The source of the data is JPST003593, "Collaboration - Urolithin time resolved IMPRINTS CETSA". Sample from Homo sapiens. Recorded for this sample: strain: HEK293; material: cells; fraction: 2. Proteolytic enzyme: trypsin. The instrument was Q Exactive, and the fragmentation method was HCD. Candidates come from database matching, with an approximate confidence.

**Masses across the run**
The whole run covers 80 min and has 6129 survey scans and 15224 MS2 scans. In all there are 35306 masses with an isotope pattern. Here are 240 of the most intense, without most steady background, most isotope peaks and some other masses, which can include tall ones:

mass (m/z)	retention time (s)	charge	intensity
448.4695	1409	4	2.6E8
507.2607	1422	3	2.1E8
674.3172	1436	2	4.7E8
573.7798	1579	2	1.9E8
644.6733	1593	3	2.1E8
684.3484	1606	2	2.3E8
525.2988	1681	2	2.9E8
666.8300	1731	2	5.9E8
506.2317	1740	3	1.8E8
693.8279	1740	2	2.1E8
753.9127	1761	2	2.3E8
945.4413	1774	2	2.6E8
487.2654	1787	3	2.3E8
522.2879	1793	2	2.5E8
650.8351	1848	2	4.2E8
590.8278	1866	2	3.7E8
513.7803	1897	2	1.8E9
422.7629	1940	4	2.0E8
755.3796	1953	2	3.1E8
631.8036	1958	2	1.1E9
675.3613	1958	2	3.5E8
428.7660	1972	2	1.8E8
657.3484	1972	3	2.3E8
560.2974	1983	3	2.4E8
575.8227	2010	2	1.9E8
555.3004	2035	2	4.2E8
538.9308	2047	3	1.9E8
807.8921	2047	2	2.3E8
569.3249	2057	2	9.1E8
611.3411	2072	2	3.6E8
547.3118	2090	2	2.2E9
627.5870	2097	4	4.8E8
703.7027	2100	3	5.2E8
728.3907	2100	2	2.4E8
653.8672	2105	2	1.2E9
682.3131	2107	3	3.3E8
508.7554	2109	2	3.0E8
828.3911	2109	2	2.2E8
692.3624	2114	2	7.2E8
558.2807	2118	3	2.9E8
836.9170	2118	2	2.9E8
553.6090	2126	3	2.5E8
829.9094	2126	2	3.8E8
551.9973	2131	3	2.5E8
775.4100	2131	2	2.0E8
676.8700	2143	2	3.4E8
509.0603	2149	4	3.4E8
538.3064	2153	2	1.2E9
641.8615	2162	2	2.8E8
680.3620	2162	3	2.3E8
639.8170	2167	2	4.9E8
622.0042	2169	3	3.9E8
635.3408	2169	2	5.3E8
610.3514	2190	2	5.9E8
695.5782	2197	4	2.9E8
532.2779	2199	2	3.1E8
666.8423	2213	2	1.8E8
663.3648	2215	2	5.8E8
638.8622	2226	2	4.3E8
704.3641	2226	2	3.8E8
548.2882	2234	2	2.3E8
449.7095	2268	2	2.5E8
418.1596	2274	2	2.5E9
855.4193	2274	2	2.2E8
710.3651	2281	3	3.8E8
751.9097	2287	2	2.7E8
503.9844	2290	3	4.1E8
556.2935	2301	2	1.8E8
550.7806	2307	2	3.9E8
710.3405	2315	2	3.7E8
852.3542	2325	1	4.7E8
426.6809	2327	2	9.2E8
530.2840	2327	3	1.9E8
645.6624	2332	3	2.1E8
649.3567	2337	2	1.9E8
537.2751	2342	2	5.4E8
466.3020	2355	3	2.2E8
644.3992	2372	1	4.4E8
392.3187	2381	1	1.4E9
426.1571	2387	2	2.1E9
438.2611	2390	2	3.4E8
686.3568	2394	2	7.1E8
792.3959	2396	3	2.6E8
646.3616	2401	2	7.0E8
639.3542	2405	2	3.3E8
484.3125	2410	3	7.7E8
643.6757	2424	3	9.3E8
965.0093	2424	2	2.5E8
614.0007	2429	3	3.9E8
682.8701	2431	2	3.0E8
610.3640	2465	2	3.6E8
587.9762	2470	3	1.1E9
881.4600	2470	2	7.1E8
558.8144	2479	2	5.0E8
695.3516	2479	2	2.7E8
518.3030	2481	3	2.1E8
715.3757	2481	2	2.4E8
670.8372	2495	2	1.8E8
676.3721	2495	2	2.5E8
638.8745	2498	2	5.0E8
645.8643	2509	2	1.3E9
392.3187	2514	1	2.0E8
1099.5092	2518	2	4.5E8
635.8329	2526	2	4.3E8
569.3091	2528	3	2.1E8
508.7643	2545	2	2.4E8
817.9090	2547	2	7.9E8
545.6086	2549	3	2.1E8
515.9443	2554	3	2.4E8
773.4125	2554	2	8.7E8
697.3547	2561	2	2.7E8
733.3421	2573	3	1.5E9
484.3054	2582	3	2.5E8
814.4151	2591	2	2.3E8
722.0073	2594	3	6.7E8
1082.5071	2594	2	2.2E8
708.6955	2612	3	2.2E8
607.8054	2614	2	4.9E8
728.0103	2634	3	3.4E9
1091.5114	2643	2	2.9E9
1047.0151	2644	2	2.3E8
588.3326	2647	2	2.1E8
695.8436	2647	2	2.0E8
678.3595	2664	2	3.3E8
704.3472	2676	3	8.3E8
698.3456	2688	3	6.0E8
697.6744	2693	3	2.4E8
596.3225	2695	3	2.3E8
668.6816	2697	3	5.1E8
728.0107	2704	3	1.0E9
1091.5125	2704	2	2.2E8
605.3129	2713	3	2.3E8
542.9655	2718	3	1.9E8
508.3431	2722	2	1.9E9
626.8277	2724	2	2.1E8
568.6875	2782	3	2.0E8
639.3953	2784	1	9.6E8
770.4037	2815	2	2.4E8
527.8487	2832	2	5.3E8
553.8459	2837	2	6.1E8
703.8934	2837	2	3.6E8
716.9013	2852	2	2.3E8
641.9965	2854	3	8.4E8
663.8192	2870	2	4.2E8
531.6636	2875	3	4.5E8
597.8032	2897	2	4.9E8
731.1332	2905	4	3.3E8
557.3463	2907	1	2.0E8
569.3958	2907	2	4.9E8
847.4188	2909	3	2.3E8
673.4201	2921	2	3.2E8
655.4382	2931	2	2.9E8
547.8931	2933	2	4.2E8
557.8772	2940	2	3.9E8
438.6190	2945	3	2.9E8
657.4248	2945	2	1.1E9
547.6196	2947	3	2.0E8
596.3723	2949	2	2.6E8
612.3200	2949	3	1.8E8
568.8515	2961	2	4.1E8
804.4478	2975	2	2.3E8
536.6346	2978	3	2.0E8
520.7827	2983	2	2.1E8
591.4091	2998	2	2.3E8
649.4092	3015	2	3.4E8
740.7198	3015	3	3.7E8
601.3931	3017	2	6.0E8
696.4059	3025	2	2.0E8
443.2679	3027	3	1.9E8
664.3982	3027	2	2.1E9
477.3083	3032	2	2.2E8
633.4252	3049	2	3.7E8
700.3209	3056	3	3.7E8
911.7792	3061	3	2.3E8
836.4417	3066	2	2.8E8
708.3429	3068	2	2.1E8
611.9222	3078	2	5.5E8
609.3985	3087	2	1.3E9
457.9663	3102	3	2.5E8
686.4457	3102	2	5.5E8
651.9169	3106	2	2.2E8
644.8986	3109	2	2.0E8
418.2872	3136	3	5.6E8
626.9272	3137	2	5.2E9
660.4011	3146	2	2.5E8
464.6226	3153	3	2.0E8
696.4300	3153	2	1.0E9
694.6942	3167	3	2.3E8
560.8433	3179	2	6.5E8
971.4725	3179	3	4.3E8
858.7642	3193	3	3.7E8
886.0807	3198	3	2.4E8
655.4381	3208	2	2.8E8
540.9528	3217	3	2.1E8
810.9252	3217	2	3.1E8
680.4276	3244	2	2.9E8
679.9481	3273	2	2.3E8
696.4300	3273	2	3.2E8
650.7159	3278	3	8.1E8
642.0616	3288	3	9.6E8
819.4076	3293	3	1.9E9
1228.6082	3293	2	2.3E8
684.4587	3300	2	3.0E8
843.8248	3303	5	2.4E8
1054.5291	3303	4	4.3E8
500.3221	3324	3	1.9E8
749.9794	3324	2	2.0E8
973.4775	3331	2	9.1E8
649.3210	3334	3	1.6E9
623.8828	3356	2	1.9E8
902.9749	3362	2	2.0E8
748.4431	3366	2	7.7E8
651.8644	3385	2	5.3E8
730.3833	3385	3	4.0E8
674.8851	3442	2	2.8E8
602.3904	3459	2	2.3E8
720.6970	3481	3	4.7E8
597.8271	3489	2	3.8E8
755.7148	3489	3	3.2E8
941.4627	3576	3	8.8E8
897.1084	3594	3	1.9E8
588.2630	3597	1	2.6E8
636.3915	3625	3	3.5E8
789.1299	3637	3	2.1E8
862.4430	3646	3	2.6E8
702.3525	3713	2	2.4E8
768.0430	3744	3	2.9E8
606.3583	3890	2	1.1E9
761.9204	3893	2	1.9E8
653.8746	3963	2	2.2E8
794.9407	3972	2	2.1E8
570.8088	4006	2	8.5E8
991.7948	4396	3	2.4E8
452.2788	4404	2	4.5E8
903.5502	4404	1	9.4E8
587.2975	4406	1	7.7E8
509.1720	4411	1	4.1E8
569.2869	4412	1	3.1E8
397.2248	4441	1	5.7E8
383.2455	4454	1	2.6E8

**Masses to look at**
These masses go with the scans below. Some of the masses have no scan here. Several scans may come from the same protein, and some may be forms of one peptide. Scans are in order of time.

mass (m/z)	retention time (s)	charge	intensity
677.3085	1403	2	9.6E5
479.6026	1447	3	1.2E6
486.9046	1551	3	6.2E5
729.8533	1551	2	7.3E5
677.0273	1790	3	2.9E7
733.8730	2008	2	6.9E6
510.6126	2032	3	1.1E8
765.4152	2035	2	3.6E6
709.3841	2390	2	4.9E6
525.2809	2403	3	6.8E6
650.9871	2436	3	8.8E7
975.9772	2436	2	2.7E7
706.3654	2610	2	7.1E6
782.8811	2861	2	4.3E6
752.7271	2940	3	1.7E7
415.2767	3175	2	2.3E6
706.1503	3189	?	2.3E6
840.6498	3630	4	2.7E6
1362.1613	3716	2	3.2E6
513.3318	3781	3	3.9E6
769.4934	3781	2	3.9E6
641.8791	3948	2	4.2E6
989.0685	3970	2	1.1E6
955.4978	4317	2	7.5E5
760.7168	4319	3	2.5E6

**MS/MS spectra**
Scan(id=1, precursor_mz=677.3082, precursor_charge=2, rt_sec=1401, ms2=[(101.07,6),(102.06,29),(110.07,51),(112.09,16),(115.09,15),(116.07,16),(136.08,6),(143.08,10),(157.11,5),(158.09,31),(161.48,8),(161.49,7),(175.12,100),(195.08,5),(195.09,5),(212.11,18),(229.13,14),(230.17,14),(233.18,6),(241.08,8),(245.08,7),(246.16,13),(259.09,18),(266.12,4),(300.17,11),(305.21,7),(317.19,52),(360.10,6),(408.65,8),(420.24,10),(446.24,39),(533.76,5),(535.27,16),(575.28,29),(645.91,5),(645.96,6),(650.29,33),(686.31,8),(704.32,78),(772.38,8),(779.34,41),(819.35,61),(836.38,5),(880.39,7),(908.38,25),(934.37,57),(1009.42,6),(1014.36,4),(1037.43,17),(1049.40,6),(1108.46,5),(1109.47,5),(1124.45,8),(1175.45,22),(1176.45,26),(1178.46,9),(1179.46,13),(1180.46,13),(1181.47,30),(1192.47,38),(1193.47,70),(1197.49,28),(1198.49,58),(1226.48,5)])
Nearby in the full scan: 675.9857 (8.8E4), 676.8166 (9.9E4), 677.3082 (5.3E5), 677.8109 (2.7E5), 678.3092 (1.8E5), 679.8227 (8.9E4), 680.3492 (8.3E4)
Potential peptides:
1. [TMTpro]-DDDEEEAAR, near certain
Fragment ions:
175.12 → y1
246.16 → y2
317.19 → y3
446.24 → y4
575.28 → y5
704.32 → y6
819.35 → y7
934.37 → y8
420.24 → b1
535.27 → b2
650.29 → b3
779.34 → b4
908.38 → b5
1037.43 → b6
1108.46 → b7
157.11 → y1-H2O
158.09 → y1-NH3
229.13 → y2-NH3
300.17 → y3-NH3
686.31 → y6-H2O
880.39 → a5
1009.42 → a6
115.09 → internal-AA-CO
143.08 → internal-AA
241.08 → internal-EE-H2O
245.08 → internal-DE
259.09 → internal-EE
360.10 → internal-DDE
102.06 → imm. E
112.09 → imm. R-NH3
305.21 → whole tag

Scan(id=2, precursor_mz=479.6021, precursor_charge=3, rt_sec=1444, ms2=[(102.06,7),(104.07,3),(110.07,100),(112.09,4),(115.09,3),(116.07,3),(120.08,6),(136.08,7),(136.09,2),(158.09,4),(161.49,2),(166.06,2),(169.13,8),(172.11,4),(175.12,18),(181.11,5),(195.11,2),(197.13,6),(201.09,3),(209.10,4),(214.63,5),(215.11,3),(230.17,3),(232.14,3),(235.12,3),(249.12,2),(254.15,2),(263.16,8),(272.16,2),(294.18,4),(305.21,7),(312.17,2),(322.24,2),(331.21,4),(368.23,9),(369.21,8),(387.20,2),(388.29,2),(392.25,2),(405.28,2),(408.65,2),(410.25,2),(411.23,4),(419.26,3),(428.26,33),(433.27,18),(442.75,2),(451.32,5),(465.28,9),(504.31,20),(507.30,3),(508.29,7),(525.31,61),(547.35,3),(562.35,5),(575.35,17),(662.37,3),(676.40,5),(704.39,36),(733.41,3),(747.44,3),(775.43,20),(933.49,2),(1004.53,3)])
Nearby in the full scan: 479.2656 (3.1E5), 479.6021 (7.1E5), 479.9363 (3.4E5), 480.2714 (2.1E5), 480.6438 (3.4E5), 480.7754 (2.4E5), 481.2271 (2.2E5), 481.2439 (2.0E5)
Potential peptides:
1. [TMTpro]-QAAEAHPPVGR, near certain
Fragment ions:
175.12 → y1
232.14 → y2
331.21 → y3
428.26 → y4
214.63 → y4++
525.31 → y5
263.16 → y5++
662.37 → y6
733.41 → y7
933.49 → y9
1004.53 → y10
433.27 → b1
504.31 → b2
575.35 → b3
704.39 → b4
775.43 → b5
158.09 → y1-NH3
215.11 → y2-NH3
410.25 → y4-H2O
411.23 → y4-NH3
508.29 → y5-NH3
405.28 → a1
547.35 → a3
676.40 → a4
747.44 → a5
169.13 → internal-PV-CO
181.11 → internal-AH-CO
195.11 → internal-PP
197.13 → internal-PV
201.09 → internal-AE
209.10 → internal-AH
235.12 → internal-HP
254.15 → internal-PVG
294.18 → internal-PPV
102.06 → imm. E
110.07 → imm. H
112.09 → imm. R-NH3
305.21 → whole tag

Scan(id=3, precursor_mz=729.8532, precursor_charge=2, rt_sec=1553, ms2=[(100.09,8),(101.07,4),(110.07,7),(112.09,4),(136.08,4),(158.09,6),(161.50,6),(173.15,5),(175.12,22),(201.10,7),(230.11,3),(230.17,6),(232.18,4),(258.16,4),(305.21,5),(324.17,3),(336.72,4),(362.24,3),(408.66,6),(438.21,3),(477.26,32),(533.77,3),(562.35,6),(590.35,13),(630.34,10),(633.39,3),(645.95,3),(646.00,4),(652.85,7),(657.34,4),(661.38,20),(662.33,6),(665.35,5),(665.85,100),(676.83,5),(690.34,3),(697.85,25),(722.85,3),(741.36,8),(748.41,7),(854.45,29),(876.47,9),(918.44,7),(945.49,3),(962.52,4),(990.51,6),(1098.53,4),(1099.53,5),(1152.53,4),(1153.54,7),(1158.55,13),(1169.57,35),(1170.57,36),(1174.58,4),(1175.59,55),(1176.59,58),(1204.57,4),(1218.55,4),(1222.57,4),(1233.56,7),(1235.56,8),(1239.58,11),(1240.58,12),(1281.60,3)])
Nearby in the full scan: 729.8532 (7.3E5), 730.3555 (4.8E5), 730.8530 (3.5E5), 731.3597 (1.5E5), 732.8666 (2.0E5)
Potential peptides:
1. [TMTpro]-GDIASQNM[Oxidation]M[Oxidation]R, near certain
Fragment ions:
175.12 → y1
362.24 → b1
477.26 → b2
590.35 → b3
661.38 → b4
748.41 → b5
876.47 → b6
990.51 → b7
158.09 → y1-NH3
258.16 → y2-CH4SO
918.44 → y8-CH4SO
562.35 → a3
633.39 → a4
962.52 → a7
697.85 → precursor-CH4SO++
101.07 → imm. Q
112.09 → imm. R-NH3
305.21 → whole tag

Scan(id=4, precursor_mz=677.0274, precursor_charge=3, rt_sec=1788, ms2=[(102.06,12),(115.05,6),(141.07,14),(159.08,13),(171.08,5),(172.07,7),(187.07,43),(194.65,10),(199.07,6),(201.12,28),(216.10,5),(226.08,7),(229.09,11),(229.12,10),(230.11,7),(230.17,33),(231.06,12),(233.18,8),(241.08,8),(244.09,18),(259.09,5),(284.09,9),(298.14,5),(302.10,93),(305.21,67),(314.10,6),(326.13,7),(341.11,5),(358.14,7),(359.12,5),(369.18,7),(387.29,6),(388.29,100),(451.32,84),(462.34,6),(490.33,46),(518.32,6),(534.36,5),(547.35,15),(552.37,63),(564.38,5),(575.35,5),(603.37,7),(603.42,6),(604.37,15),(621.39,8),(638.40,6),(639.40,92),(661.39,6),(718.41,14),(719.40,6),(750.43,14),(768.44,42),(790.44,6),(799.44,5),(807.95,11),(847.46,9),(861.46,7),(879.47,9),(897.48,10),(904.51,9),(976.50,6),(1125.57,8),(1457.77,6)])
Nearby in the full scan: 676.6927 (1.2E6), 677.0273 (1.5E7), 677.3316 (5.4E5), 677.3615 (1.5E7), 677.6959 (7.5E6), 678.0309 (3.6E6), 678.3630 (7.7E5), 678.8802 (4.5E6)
Potential peptides:
1. ADDLGK[TMTpro]GGNEESTK[TMTpro], near certain
Fragment ions:
451.32 → y1
552.37 → y2
639.40 → y3
768.44 → y4
897.48 → y5
1125.57 → y8
807.95 → y10++
187.07 → b2
302.10 → b3
904.51 → b6
534.36 → y2-H2O
621.39 → y3-H2O
750.43 → y4-H2O
879.47 → y5-H2O
799.44 → y10-NH3++
284.09 → b3-H2O
159.08 → a2
115.05 → internal-GG
172.07 → internal-GN
201.12 → internal-DL-CO
216.10 → internal-NE-CO
226.08 → internal-NE-H2O
229.09 → internal-GGN
229.12 → internal-DL
231.06 → internal-DD
241.08 → internal-EE-H2O
244.09 → internal-NE
259.09 → internal-EE
358.14 → internal-GGNE
462.34 → internal-GK[TMTpro]-CO
490.33 → internal-GK[TMTpro]
547.35 → internal-GK[TMTpro]G
604.37 → internal-GK[TMTpro]GG
661.39 → internal-K[TMTpro]GGN
102.06 → imm. E
305.21 → whole tag

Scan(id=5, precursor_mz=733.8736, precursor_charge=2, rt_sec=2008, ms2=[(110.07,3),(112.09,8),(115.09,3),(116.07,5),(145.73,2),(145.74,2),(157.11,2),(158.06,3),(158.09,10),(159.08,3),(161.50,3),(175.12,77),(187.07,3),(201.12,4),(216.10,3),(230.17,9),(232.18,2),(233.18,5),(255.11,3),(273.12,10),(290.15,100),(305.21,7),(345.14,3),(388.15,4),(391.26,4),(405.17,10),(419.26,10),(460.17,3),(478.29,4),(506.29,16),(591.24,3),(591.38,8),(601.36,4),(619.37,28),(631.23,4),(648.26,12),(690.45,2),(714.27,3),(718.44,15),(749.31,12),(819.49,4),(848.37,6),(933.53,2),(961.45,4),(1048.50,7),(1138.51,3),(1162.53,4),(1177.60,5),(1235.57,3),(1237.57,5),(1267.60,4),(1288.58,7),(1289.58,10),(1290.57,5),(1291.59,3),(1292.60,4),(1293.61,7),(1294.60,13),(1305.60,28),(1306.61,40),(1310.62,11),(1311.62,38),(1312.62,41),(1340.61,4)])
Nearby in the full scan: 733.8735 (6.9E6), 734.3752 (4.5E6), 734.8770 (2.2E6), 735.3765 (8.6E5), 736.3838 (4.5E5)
Potential peptides:
1. [TMTpro]-NSLVTGGEDDR, near certain
Fragment ions:
175.12 → y1
290.15 → y2
405.17 → y3
591.24 → y5
648.26 → y6
749.31 → y7
848.37 → y8
961.45 → y9
1048.50 → y10
419.26 → b1
506.29 → b2
619.37 → b3
718.44 → b4
819.49 → b5
933.53 → b7
1177.60 → b9
157.11 → y1-H2O
158.09 → y1-NH3
273.12 → y2-NH3
388.15 → y3-NH3
631.23 → y6-NH3
601.36 → b3-H2O
391.26 → a1
478.29 → a2
591.38 → a3
690.45 → a4
159.08 → internal-TG
187.07 → internal-GE
201.12 → internal-SL
216.10 → internal-TGG
345.14 → internal-TGGE
112.09 → imm. R-NH3
305.21 → whole tag

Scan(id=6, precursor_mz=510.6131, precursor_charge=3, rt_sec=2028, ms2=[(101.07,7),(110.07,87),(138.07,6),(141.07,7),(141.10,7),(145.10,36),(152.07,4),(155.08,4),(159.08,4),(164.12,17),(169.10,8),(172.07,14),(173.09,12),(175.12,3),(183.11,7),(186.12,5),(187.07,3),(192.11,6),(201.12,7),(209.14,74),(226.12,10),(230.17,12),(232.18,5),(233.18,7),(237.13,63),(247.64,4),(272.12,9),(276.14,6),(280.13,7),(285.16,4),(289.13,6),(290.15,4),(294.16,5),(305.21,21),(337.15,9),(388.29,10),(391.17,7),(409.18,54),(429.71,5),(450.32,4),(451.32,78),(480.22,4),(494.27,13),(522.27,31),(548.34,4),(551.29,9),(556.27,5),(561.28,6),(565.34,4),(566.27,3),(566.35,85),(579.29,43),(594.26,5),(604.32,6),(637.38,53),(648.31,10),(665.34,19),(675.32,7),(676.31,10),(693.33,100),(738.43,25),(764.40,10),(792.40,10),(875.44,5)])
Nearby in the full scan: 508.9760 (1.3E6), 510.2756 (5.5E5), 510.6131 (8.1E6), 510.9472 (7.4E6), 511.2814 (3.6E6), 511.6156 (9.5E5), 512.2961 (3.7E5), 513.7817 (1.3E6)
Potential peptides:
1. HVGDLGNVTADK[TMTpro], near certain
Fragment ions:
451.32 → y1
566.35 → y2
637.38 → y3
738.43 → y4
237.13 → b2
294.16 → b3
409.18 → b4
522.27 → b5
579.29 → b6
290.15 → b6++
693.33 → b7
792.40 → b8
548.34 → y2-H2O
276.14 → b3-H2O
391.17 → b4-H2O
561.28 → b6-H2O
675.32 → b7-H2O
676.31 → b7-NH3
875.44 → b9-H2O
209.14 → a2
494.27 → a5
551.29 → a6
665.34 → a7
764.40 → a8
145.10 → internal-TA-CO
155.08 → internal-TA-H2O
159.08 → internal-AD-CO
172.07 → internal-GN
173.09 → internal-TA
183.11 → internal-VT-H2O
187.07 → internal-AD
201.12 → internal-VT
272.12 → internal-VGD
285.16 → internal-LGN
110.07 → imm. H
305.21 → whole tag

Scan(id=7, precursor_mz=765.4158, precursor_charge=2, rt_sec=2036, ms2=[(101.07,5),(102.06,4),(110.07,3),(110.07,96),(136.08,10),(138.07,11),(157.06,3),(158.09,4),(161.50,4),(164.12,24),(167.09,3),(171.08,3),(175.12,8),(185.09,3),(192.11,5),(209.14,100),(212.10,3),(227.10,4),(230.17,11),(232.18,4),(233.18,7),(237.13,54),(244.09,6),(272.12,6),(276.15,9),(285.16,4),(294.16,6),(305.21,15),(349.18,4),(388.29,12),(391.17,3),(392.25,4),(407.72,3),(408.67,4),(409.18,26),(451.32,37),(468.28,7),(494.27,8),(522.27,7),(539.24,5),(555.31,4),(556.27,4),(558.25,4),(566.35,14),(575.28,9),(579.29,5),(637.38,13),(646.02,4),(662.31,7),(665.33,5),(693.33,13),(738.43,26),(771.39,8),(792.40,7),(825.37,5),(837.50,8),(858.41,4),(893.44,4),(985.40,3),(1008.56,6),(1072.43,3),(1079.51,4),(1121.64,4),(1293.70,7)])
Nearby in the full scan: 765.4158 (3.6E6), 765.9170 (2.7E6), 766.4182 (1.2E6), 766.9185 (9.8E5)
The same neutral mass as scan 6, at another charge and at about the same time. Shared peaks include scan 6's b5, b6, b7, b8, y1, y2, y3 and y4.
Potential peptides:
1. HVGDLGNVTADK[TMTpro], near certain
Fragment ions:
451.32 → y1
566.35 → y2
637.38 → y3
738.43 → y4
837.50 → y5
1008.56 → y7
1121.64 → y8
1293.70 → y10
237.13 → b2
294.16 → b3
409.18 → b4
522.27 → b5
579.29 → b6
693.33 → b7
792.40 → b8
893.44 → b9
1079.51 → b11
276.15 → b3-H2O
391.17 → b4-H2O
209.14 → a2
494.27 → a5
665.33 → a7
272.12 → internal-VGD
285.16 → internal-LGN
110.07 → imm. H
305.21 → whole tag

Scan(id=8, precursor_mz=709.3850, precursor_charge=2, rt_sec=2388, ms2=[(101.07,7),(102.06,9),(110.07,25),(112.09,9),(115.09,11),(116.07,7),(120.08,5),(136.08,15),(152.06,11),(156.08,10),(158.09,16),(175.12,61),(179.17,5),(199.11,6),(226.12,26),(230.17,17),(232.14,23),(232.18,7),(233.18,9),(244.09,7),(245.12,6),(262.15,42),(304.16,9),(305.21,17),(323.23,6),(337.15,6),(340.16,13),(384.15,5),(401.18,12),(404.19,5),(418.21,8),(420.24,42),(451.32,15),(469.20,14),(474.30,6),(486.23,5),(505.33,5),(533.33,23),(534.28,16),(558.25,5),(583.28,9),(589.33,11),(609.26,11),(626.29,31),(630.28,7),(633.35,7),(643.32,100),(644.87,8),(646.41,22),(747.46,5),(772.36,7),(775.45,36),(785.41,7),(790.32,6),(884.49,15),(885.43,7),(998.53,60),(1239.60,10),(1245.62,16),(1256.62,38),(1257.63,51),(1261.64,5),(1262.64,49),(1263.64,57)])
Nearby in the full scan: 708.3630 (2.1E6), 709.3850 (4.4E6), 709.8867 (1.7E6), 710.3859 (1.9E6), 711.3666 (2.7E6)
Potential peptides:
1. [TMTpro]-DILEPQNER, near certain
Fragment ions:
175.12 → y1
304.16 → y2
418.21 → y3
643.32 → y5
772.36 → y6
998.53 → y8
420.24 → b1
533.33 → b2
646.41 → b3
775.45 → b4
158.09 → y1-NH3
401.18 → y3-NH3
626.29 → y5-NH3
505.33 → a2
747.46 → a4
340.16 → internal-PQN
469.20 → internal-EPQN
101.07 → imm. Q
102.06 → imm. E
112.09 → imm. R-NH3
305.21 → whole tag

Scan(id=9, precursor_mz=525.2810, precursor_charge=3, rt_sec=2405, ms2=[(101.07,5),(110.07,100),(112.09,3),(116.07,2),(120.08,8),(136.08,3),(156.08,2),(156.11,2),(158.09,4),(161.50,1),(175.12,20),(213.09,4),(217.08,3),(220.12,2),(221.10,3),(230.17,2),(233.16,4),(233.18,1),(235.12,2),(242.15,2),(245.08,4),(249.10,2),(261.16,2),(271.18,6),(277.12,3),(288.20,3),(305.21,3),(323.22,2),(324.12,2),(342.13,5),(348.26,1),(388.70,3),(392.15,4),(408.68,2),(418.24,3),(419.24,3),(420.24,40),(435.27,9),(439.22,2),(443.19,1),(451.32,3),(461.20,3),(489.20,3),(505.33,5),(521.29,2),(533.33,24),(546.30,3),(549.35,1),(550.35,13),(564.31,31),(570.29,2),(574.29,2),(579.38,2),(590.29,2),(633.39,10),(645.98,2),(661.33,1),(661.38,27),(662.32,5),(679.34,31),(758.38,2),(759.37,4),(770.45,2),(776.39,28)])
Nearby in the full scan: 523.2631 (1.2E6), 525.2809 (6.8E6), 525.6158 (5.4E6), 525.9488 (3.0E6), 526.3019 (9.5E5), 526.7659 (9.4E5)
Potential peptides:
1. [TMTpro]-DLQHPN[Deamidated]EFIR, near certain
Fragment ions:
175.12 → y1
288.20 → y2
435.27 → y3
564.31 → y4
679.34 → y5
776.39 → y6
388.70 → y6++
420.24 → b1
533.33 → b2
661.38 → b3
570.29 → b7++
158.09 → y1-NH3
271.18 → y2-NH3
418.24 → y3-NH3
546.30 → y4-H2O
661.33 → y5-H2O
662.32 → y5-NH3
758.38 → y6-H2O
759.37 → y6-NH3
505.33 → a2
633.39 → a3
213.09 → internal-PN[Deamidated]
217.08 → internal-N[Deamidated]E-CO
233.16 → internal-FI-CO
235.12 → internal-HP
242.15 → internal-LQ
245.08 → internal-N[Deamidated]E
261.16 → internal-FI
277.12 → internal-EF
324.12 → internal-PN[Deamidated]E-H2O
342.13 → internal-PN[Deamidated]E
392.15 → internal-N[Deamidated]EF
489.20 → internal-PN[Deamidated]EF
101.07 → imm. Q
110.07 → imm. H
112.09 → imm. R-NH3
120.08 → imm. F
305.21 → whole tag

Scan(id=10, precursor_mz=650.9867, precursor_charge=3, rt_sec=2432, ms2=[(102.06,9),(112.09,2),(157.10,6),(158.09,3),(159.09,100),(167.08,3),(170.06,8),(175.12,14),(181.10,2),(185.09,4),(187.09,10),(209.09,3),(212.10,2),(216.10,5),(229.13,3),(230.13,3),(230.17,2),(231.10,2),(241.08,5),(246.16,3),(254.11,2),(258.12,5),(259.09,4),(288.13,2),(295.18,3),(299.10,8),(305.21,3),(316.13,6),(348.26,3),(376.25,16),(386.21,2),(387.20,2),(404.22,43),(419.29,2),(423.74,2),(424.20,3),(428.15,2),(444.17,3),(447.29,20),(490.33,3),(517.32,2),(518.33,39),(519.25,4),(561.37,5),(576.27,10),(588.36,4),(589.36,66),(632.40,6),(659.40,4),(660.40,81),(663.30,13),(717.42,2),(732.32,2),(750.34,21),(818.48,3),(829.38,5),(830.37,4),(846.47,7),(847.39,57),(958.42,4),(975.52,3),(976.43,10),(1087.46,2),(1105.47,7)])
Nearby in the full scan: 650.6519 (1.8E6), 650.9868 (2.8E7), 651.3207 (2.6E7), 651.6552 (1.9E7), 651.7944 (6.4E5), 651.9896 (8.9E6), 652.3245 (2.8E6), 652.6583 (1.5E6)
Potential peptides:
1. [TMTpro]-AAAAAWEEPSSGN[Deamidated]GTAR, near certain
Fragment ions:
175.12 → y1
246.16 → y2
404.22 → y4
519.25 → y5
576.27 → y6
663.30 → y7
750.34 → y8
847.39 → y9
424.20 → y9++
976.43 → y10
1105.47 → y11
376.25 → b1
447.29 → b2
518.33 → b3
589.36 → b4
660.40 → b5
846.47 → b6
975.52 → b7
158.09 → y1-NH3
229.13 → y2-NH3
386.21 → y4-H2O
387.20 → y4-NH3
732.32 → y8-H2O
829.38 → y9-H2O
830.37 → y9-NH3
958.42 → y10-H2O
1087.46 → y11-H2O
348.26 → a1
419.29 → a2
490.33 → a3
561.37 → a4
632.40 → a5
818.48 → a6
157.10 → internal-PS-CO
167.08 → internal-PS-H2O
185.09 → internal-PS
230.13 → internal-AW-CO
231.10 → internal-EE-CO
241.08 → internal-EE-H2O
258.12 → internal-AW
259.09 → internal-EE
288.13 → internal-WE-CO
316.13 → internal-WE
444.17 → internal-PSSGN[Deamidated]
102.06 → imm. E
112.09 → imm. R-NH3
159.09 → imm. W
305.21 → whole tag

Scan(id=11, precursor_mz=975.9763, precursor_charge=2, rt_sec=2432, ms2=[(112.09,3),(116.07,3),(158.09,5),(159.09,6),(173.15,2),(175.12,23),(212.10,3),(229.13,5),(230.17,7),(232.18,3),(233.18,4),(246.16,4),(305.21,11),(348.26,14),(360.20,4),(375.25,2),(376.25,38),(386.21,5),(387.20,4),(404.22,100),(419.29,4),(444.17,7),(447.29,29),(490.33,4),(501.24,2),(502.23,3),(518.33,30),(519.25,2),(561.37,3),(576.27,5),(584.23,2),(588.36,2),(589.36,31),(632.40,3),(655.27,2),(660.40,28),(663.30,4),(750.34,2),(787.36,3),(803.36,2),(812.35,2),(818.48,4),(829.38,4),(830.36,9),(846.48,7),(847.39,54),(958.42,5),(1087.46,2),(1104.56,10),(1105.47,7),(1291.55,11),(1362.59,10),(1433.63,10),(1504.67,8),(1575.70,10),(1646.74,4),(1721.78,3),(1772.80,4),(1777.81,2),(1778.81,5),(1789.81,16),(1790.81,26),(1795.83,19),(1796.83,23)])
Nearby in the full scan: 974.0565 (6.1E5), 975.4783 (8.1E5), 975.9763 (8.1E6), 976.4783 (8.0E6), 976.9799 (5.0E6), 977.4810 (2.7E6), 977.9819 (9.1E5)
Same neutral mass as scan 10, at another charge and at about the same time. Recurring here: scan 10's y2, y4, y5, y6, y7, y8, y9 and y11.
Potential peptides:
1. [TMTpro]-AAAAAWEEPSSGN[Deamidated]GTAR, near certain
Fragment ions:
175.12 → y1
246.16 → y2
404.22 → y4
519.25 → y5
576.27 → y6
663.30 → y7
750.34 → y8
847.39 → y9
1105.47 → y11
1291.55 → y12
1362.59 → y13
1433.63 → y14
1504.67 → y15
1575.70 → y16
376.25 → b1
447.29 → b2
518.33 → b3
589.36 → b4
660.40 → b5
846.48 → b6
1104.56 → b8
158.09 → y1-NH3
229.13 → y2-NH3
386.21 → y4-H2O
387.20 → y4-NH3
501.24 → y5-H2O
502.23 → y5-NH3
829.38 → y9-H2O
830.36 → y9-NH3
958.42 → y10-H2O
1087.46 → y11-H2O
348.26 → a1
419.29 → a2
490.33 → a3
561.37 → a4
632.40 → a5
818.48 → a6
444.17 → internal-PSSGN[Deamidated]
112.09 → imm. R-NH3
159.09 → imm. W
305.21 → whole tag

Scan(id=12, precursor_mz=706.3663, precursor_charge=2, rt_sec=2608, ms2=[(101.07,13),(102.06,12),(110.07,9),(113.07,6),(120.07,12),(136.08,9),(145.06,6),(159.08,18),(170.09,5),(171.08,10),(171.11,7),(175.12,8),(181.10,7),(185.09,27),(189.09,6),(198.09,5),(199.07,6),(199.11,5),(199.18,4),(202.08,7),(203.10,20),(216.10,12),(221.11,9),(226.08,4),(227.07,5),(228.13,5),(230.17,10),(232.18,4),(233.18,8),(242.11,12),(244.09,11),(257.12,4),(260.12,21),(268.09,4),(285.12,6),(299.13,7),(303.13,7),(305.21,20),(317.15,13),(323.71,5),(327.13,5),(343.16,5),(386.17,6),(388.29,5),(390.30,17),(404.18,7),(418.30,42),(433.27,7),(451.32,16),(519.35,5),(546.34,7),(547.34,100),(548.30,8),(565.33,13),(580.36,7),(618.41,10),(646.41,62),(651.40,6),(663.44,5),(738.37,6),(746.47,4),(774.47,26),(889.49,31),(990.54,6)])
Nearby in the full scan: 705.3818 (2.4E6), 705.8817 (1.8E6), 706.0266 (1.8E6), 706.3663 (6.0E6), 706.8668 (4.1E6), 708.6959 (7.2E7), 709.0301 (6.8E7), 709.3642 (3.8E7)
Potential peptides:
1. [TMTpro]-IEVQDTSGGTT, near certain
Fragment ions:
120.07 → y1
221.11 → y2
418.30 → b1
547.34 → b2
646.41 → b3
774.47 → b4
889.49 → b5
990.54 → b6
102.06 → y1-H2O
203.10 → y2-H2O
260.12 → y3-H2O
317.15 → y4-H2O
404.18 → y5-H2O
390.30 → a1
519.35 → a2
618.41 → a3
746.47 → a4
145.06 → internal-SG
159.08 → internal-GT
171.08 → internal-TS-H2O
189.09 → internal-TS
198.09 → internal-GGT-H2O
202.08 → internal-SGG
216.10 → internal-GGT
228.13 → internal-VQ
244.09 → internal-QD
303.13 → internal-TSGG
343.16 → internal-VQD
101.07 → imm. Q
305.21 → whole tag

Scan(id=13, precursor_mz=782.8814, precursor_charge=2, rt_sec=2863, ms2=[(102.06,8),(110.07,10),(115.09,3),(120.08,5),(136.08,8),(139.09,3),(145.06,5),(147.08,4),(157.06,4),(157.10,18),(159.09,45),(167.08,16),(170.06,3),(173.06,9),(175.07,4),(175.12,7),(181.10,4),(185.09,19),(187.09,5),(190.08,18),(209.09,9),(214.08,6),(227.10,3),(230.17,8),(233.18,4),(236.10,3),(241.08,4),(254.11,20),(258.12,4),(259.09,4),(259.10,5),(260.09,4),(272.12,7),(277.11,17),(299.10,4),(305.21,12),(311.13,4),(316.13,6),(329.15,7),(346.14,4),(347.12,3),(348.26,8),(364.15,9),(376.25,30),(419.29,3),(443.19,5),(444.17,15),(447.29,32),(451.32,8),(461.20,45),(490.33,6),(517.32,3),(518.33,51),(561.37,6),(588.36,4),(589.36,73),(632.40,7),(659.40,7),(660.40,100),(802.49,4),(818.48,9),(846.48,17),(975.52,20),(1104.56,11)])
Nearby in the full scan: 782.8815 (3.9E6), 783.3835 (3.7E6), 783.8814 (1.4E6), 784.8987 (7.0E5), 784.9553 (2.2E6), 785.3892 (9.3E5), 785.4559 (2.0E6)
Against scan 11, the neutral mass is about 386.19 Da lighter. The peaks in common include that scan's b1, b2, b3, b4, b5, b6 and b8. Shifted by that mass: that scan's y6 to 190.08 (y2 here), y7 to 277.11 (y3 here), y8 to 364.15 (y4 here), y9 to 461.20 (y5 here).
Potential peptides:
1. [TMTpro]-AAAAAWEEPSSGN, near certain
Fragment ions:
190.08 → y2
277.11 → y3
364.15 → y4
461.20 → y5
376.25 → b1
447.29 → b2
518.33 → b3
589.36 → b4
660.40 → b5
846.48 → b6
975.52 → b7
1104.56 → b8
173.06 → y2-NH3
259.10 → y3-H2O
260.09 → y3-NH3
346.14 → y4-H2O
347.12 → y4-NH3
443.19 → y5-H2O
444.17 → y5-NH3
348.26 → a1
419.29 → a2
490.33 → a3
561.37 → a4
632.40 → a5
818.48 → a6
145.06 → internal-SG
147.08 → internal-SS-CO
157.06 → internal-SS-H2O
157.10 → internal-PS-CO
167.08 → internal-PS-H2O
175.07 → internal-SS
185.09 → internal-PS
209.09 → internal-EP-H2O
227.10 → internal-EP
241.08 → internal-EE-H2O
254.11 → internal-PSS-H2O
258.12 → internal-AW
259.09 → internal-EE
272.12 → internal-PSS
316.13 → internal-WE
329.15 → internal-PSSG
102.06 → imm. E
159.09 → imm. W
305.21 → whole tag

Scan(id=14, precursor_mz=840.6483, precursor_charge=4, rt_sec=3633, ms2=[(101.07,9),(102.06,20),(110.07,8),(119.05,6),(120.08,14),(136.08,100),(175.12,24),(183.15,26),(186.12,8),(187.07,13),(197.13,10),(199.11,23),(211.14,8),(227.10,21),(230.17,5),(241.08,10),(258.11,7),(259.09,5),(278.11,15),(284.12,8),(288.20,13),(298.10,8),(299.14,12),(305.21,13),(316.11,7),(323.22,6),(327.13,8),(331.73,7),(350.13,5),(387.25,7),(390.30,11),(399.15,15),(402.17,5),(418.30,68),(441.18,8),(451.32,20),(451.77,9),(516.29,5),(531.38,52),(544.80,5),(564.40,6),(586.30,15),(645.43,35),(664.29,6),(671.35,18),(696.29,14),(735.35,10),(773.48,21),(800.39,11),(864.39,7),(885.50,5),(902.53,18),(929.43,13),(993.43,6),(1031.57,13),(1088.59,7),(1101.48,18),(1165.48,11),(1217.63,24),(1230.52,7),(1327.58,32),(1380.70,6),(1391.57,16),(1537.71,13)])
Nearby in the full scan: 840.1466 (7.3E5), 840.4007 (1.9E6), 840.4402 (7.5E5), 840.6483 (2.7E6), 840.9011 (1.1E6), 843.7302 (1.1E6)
Potential peptides:
1. [TMTpro]-LLNQEEGEYYNVPIPEGDEEGNM[Oxidation]ELR picked at isotope +2, likely
2. [TMTpro]-LLNQEEGEYYN[Deamidated]VPIPEGDEEGNM[Oxidation]ELR picked at isotope +1, long shot
A deamidated peptide is hard to tell from a heavier isotope of the unmodified one.
Fragment ions under the best match:
175.12 → y1
288.20 → y2
735.35 → y6
864.39 → y7
993.43 → y8
1165.48 → y10
1391.57 → y12
696.29 → y12++
418.30 → b1
531.38 → b2
645.43 → b3
773.48 → b4
902.53 → b5
1031.57 → b6
1088.59 → b7
1217.63 → b8
1380.70 → b9
671.35 → y6-CH4SO
800.39 → y7-CH4SO
929.43 → y8-CH4SO
1101.48 → y10-CH4SO
1230.52 → y11-CH4SO
1327.58 → y12-CH4SO
664.29 → y12-CH4SO++
1537.71 → y14-CH4SO
885.50 → b5-NH3
390.30 → a1
183.15 → internal-PI-CO
187.07 → internal-EG
197.13 → internal-VP
199.11 → internal-PE-CO
211.14 → internal-PI
227.10 → internal-PE
241.08 → internal-EE-H2O
258.11 → internal-QE
259.09 → internal-EE
278.11 → internal-YN
284.12 → internal-PEG
298.10 → internal-EEG-H2O
299.14 → internal-YY-CO
316.11 → internal-EEG
327.13 → internal-YY
350.13 → internal-GEY
399.15 → internal-PEGD
441.18 → internal-YYN
101.07 → imm. Q
102.06 → imm. E
136.08 → imm. Y
305.21 → whole tag

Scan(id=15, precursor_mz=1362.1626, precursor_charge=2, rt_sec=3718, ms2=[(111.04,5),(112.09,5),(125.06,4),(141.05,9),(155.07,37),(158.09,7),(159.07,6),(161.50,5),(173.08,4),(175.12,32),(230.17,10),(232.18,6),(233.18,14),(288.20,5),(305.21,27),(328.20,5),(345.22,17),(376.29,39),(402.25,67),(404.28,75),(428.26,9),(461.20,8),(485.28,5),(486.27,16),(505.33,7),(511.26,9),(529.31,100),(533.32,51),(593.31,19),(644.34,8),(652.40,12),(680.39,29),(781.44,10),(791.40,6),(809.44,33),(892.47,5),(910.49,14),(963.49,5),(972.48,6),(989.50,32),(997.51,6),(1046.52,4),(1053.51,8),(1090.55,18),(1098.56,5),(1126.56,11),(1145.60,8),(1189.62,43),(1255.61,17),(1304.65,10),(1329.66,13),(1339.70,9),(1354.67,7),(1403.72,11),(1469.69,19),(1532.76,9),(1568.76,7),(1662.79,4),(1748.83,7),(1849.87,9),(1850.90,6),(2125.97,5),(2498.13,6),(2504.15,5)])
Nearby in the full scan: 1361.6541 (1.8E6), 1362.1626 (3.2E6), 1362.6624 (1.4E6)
Potential peptides:
1. [TMTpro]-VEFETSEEVDVTPTFDTM[Oxidation]GLR picked at isotope +1, near certain
Fragment ions:
175.12 → y1
288.20 → y2
345.22 → y3
593.31 → y5
1053.51 → y9
404.28 → b1
533.32 → b2
680.39 → b3
809.44 → b4
910.49 → b5
997.51 → b6
1126.56 → b7
1255.61 → b8
1354.67 → b9
1469.69 → b10
1568.76 → b11
158.09 → y1-NH3
328.20 → y3-NH3
428.26 → y4-CH4SO
529.31 → y5-CH4SO
644.34 → y6-CH4SO
791.40 → y7-CH4SO
989.50 → y9-CH4SO
1090.55 → y10-CH4SO
1189.62 → y11-CH4SO
1304.65 → y12-CH4SO
1403.72 → y13-CH4SO
1532.76 → y14-CH4SO
1748.83 → y16-CH4SO
1849.87 → y17-CH4SO
892.47 → b5-H2O
376.29 → a1
505.33 → a2
652.40 → a3
781.44 → a4
1098.56 → a7
1329.66 → precursor-CH4SO++
461.20 → internal-PTFD
112.09 → imm. R-NH3
305.21 → whole tag

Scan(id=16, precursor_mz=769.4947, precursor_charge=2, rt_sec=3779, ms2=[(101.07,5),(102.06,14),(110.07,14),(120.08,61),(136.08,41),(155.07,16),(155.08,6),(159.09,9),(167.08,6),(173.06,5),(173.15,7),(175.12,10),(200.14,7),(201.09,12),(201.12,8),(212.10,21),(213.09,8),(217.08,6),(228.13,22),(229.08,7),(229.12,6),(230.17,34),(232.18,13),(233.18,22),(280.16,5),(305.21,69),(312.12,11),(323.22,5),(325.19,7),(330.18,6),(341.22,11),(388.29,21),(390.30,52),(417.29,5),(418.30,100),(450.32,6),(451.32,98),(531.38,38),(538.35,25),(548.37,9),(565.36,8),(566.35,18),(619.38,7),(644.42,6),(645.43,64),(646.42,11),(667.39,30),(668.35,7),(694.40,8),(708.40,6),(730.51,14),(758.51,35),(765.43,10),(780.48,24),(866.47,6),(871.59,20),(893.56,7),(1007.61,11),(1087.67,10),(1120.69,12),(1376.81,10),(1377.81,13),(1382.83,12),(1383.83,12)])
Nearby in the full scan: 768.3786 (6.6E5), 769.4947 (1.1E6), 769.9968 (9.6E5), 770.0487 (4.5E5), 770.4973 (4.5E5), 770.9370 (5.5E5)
Potential peptides:
1. [TMTpro]-IINILTDK[TMTpro], near certain
Fragment ions:
451.32 → y1
566.35 → y2
667.39 → y3
780.48 → y4
893.56 → y5
1007.61 → y6
1120.69 → y7
418.30 → b1
531.38 → b2
645.43 → b3
758.51 → b4
871.59 → b5
1087.67 → b7
390.30 → a1
730.51 → a4
200.14 → internal-IN-CO
217.08 → internal-TD
228.13 → internal-IN
341.22 → internal-INI
305.21 → whole tag

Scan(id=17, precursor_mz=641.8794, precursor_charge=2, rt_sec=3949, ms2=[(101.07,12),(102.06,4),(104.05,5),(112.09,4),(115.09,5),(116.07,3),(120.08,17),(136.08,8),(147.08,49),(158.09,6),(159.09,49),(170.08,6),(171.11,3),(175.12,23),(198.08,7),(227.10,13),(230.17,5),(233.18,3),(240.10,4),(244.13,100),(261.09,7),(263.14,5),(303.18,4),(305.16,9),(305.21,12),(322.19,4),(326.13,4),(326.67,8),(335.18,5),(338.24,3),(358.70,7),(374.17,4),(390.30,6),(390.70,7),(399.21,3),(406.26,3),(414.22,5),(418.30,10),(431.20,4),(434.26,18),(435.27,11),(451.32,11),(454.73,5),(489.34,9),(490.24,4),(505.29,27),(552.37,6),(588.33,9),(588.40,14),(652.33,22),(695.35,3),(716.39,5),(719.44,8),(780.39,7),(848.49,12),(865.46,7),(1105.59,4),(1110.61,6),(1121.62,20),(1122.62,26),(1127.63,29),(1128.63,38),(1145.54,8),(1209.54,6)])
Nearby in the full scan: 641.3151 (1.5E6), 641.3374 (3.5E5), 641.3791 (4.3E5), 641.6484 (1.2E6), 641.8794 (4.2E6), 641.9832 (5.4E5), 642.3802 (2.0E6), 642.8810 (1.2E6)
Potential peptides:
1. [TMTpro]-IAVMELFR, near certain
Fragment ions:
175.12 → y1
322.19 → y2
435.27 → y3
695.35 → y5
865.46 → y7
418.30 → b1
489.34 → b2
588.40 → b3
719.44 → b4
848.49 → b5
158.09 → y1-NH3
305.16 → y2-NH3
390.30 → a1
102.06 → imm. E
104.05 → imm. M
112.09 → imm. R-NH3
120.08 → imm. F
305.21 → whole tag

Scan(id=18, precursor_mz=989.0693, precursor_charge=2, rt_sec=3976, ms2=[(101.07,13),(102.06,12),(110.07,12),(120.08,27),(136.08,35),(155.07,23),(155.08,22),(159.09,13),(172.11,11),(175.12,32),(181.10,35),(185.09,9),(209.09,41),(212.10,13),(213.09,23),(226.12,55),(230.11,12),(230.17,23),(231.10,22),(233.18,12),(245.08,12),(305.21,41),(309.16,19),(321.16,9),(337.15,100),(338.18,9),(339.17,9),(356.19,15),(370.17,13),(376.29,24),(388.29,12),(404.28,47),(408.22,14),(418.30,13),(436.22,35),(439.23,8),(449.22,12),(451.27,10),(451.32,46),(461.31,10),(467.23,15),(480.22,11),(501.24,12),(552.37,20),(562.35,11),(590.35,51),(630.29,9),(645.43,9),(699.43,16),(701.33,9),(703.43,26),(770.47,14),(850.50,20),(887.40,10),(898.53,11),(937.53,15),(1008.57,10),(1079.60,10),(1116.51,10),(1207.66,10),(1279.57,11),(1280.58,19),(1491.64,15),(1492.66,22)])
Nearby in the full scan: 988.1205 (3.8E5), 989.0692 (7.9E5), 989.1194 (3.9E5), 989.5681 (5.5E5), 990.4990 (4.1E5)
Potential peptides:
1. [TMTpro]-VGEIFSAAGAAFTK[TMTpro], near certain
Fragment ions:
451.32 → y1
552.37 → y2
699.43 → y3
770.47 → y4
898.53 → y6
404.28 → b1
461.31 → b2
590.35 → b3
703.43 → b4
850.50 → b5
937.53 → b6
1008.57 → b7
1079.60 → b8
1207.66 → b10
376.29 → a1
562.35 → a3
212.10 → internal-SAA-H2O
230.11 → internal-SAA
102.06 → imm. E
120.08 → imm. F
305.21 → whole tag

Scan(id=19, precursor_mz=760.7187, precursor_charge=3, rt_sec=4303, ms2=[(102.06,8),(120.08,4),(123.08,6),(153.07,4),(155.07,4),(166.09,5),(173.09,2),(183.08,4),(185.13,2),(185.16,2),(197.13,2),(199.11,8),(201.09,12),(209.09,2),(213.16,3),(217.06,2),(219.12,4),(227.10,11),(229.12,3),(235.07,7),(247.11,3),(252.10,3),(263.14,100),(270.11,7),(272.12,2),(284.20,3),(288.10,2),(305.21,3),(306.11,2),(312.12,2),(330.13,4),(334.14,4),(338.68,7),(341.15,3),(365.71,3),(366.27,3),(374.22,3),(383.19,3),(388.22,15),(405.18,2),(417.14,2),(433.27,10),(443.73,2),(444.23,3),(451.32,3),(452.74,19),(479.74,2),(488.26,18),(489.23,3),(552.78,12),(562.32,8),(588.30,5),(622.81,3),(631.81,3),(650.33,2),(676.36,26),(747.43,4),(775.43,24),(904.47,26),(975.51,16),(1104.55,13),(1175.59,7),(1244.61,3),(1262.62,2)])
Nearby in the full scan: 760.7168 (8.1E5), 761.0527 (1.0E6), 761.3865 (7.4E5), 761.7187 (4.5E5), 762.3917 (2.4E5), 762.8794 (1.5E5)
Potential peptides:
1. [TMTpro]-QENVEAEASM[Oxidation]VIAVPEPF, near certain
Fragment ions:
166.09 → y1
263.14 → y2
489.23 → y4
588.30 → y5
433.27 → b1
562.32 → b2
676.36 → b3
775.43 → b4
904.47 → b5
975.51 → b6
1104.55 → b7
1175.59 → b8
1262.62 → b9
1244.61 → b9-H2O
747.43 → a4
173.09 → internal-EA-CO
183.08 → internal-EA-H2O
185.13 → internal-IA
185.16 → internal-VI-CO
197.13 → internal-VP
199.11 → internal-PE-CO
201.09 → internal-EA
209.09 → internal-PE-H2O
213.16 → internal-VI
217.06 → internal-SM[Oxidation]-H2O
219.12 → internal-M[Oxidation]V-CO
227.10 → internal-PE
229.12 → internal-VE
235.07 → internal-SM[Oxidation]
247.11 → internal-M[Oxidation]V
272.12 → internal-AEA
284.20 → internal-VIA
288.10 → internal-ASM[Oxidation]-H2O
306.11 → internal-ASM[Oxidation]
312.12 → internal-EAE-H2O
330.13 → internal-EAE
334.14 → internal-SM[Oxidation]V
405.18 → internal-ASM[Oxidation]V
102.06 → imm. E
120.08 → imm. F
305.21 → whole tag

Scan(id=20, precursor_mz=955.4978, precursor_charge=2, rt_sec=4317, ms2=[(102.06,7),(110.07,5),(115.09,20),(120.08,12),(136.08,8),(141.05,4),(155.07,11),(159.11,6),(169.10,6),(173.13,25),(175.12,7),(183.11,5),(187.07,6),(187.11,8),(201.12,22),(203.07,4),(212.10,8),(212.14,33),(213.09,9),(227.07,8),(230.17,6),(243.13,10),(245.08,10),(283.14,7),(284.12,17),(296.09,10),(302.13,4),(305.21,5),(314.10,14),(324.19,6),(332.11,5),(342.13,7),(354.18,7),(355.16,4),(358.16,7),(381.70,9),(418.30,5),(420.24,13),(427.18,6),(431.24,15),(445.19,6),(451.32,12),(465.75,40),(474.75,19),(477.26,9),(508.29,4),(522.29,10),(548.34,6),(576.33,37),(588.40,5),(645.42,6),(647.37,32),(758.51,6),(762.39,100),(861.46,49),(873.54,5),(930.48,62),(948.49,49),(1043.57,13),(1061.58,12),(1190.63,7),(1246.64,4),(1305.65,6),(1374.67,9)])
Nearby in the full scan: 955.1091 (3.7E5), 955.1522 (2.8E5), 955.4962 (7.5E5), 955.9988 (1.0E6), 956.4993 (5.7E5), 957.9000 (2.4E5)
Potential peptides:
1. [TMTpro]-DGVADVSIEDSVISLS, near certain
Fragment ions:
420.24 → b1
477.26 → b2
576.33 → b3
647.37 → b4
762.39 → b5
861.46 → b6
948.49 → b7
1061.58 → b8
1190.63 → b9
1305.65 → b10
201.12 → y2-H2O
930.48 → b7-H2O
1043.57 → b8-H2O
1374.67 → b11-H2O
548.34 → a3
159.11 → internal-VS-CO
169.10 → internal-VS-H2O
187.07 → internal-AD
187.11 → internal-VS
203.07 → internal-DS
227.07 → internal-ED-H2O
243.13 → internal-IE
245.08 → internal-ED
284.12 → internal-DVS-H2O
302.13 → internal-DVS
314.10 → internal-EDS-H2O
332.11 → internal-EDS
358.16 → internal-IED
445.19 → internal-SIED
102.06 → imm. E
305.21 → whole tag

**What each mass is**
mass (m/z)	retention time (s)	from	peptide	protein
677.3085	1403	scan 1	[TMTpro]-DDDEEEAAR	CALD1
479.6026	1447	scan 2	[TMTpro]-QAAEAHPPVGR	STAG1
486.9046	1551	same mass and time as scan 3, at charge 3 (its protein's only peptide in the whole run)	[TMTpro]-GDIASQNM[Oxidation]M[Oxidation]R	COL12A1 (rests on one peptide)
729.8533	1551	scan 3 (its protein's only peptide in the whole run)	[TMTpro]-GDIASQNM[Oxidation]M[Oxidation]R	COL12A1 (rests on one peptide)
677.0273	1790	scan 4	ADDLGK[TMTpro]GGNEESTK[TMTpro]	SOD1
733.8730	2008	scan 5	[TMTpro]-NSLVTGGEDDR	STAG1
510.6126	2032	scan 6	HVGDLGNVTADK[TMTpro]	SOD1
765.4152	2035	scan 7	HVGDLGNVTADK[TMTpro]	SOD1
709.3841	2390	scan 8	[TMTpro]-DILEPQNER	LRBA
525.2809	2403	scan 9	[TMTpro]-DLQHPN[Deamidated]EFIR	COPB1
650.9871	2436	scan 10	[TMTpro]-AAAAAWEEPSSGN[Deamidated]GTAR	RCC2
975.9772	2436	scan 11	[TMTpro]-AAAAAWEEPSSGN[Deamidated]GTAR	RCC2
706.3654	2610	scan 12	[TMTpro]-IEVQDTSGGTT	DDB1
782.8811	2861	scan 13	[TMTpro]-AAAAAWEEPSSGN	RCC2
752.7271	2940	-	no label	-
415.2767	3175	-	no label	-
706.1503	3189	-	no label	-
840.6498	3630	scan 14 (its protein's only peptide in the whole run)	[TMTpro]-LLNQEEGEYYNVPIPEGDEEGNM[Oxidation]ELR picked at isotope +2 (uncertain)	PRKCA (rests on one peptide)
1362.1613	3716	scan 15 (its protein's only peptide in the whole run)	[TMTpro]-VEFETSEEVDVTPTFDTM[Oxidation]GLR picked at isotope +1	EIF4A3 (rests on one peptide)
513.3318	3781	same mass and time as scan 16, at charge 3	[TMTpro]-IINILTDK[TMTpro]	LRBA
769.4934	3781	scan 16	[TMTpro]-IINILTDK[TMTpro]	LRBA
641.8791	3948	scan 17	[TMTpro]-IAVMELFR	DDB1
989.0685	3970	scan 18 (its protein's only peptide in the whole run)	[TMTpro]-VGEIFSAAGAAFTK[TMTpro]	BACC1 (rests on one peptide)
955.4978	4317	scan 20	[TMTpro]-DGVADVSIEDSVISLS	SOD1
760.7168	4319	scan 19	[TMTpro]-QENVEAEASM[Oxidation]VIAVPEPF	DDB1

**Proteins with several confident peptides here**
- Scans 2 and 5: 2 peptides of Cohesin subunit SA-1 (STAG1, Q8WVM7). These scans cover residues 535-545 and 1050-1060 of its 1258 residues.
- Scans 4, 6, 7 and 20: 3 peptides of Superoxide dismutase [Cu-Zn] (SOD1, P00441). These scans cover residues 81-108 and 124-137 of its 154 residues.
- Scans 8 and 16: 2 peptides of Lipopolysaccharide-responsive and beige-like anchor protein (LRBA, P50851). These scans cover residues 1550-1558 and 1957-1964 of its 2863 residues.
- Scans 10, 11 and 13: 2 peptides of Protein RCC2 (RCC2, Q9P258). These scans cover residues 6-22 of its 522 residues.
- Scans 12, 17 and 19: 3 peptides of DNA damage-binding protein 1 (DDB1, Q16531). These scans cover residues 61-68, 209-226 and 740-750 of its 1140 residues.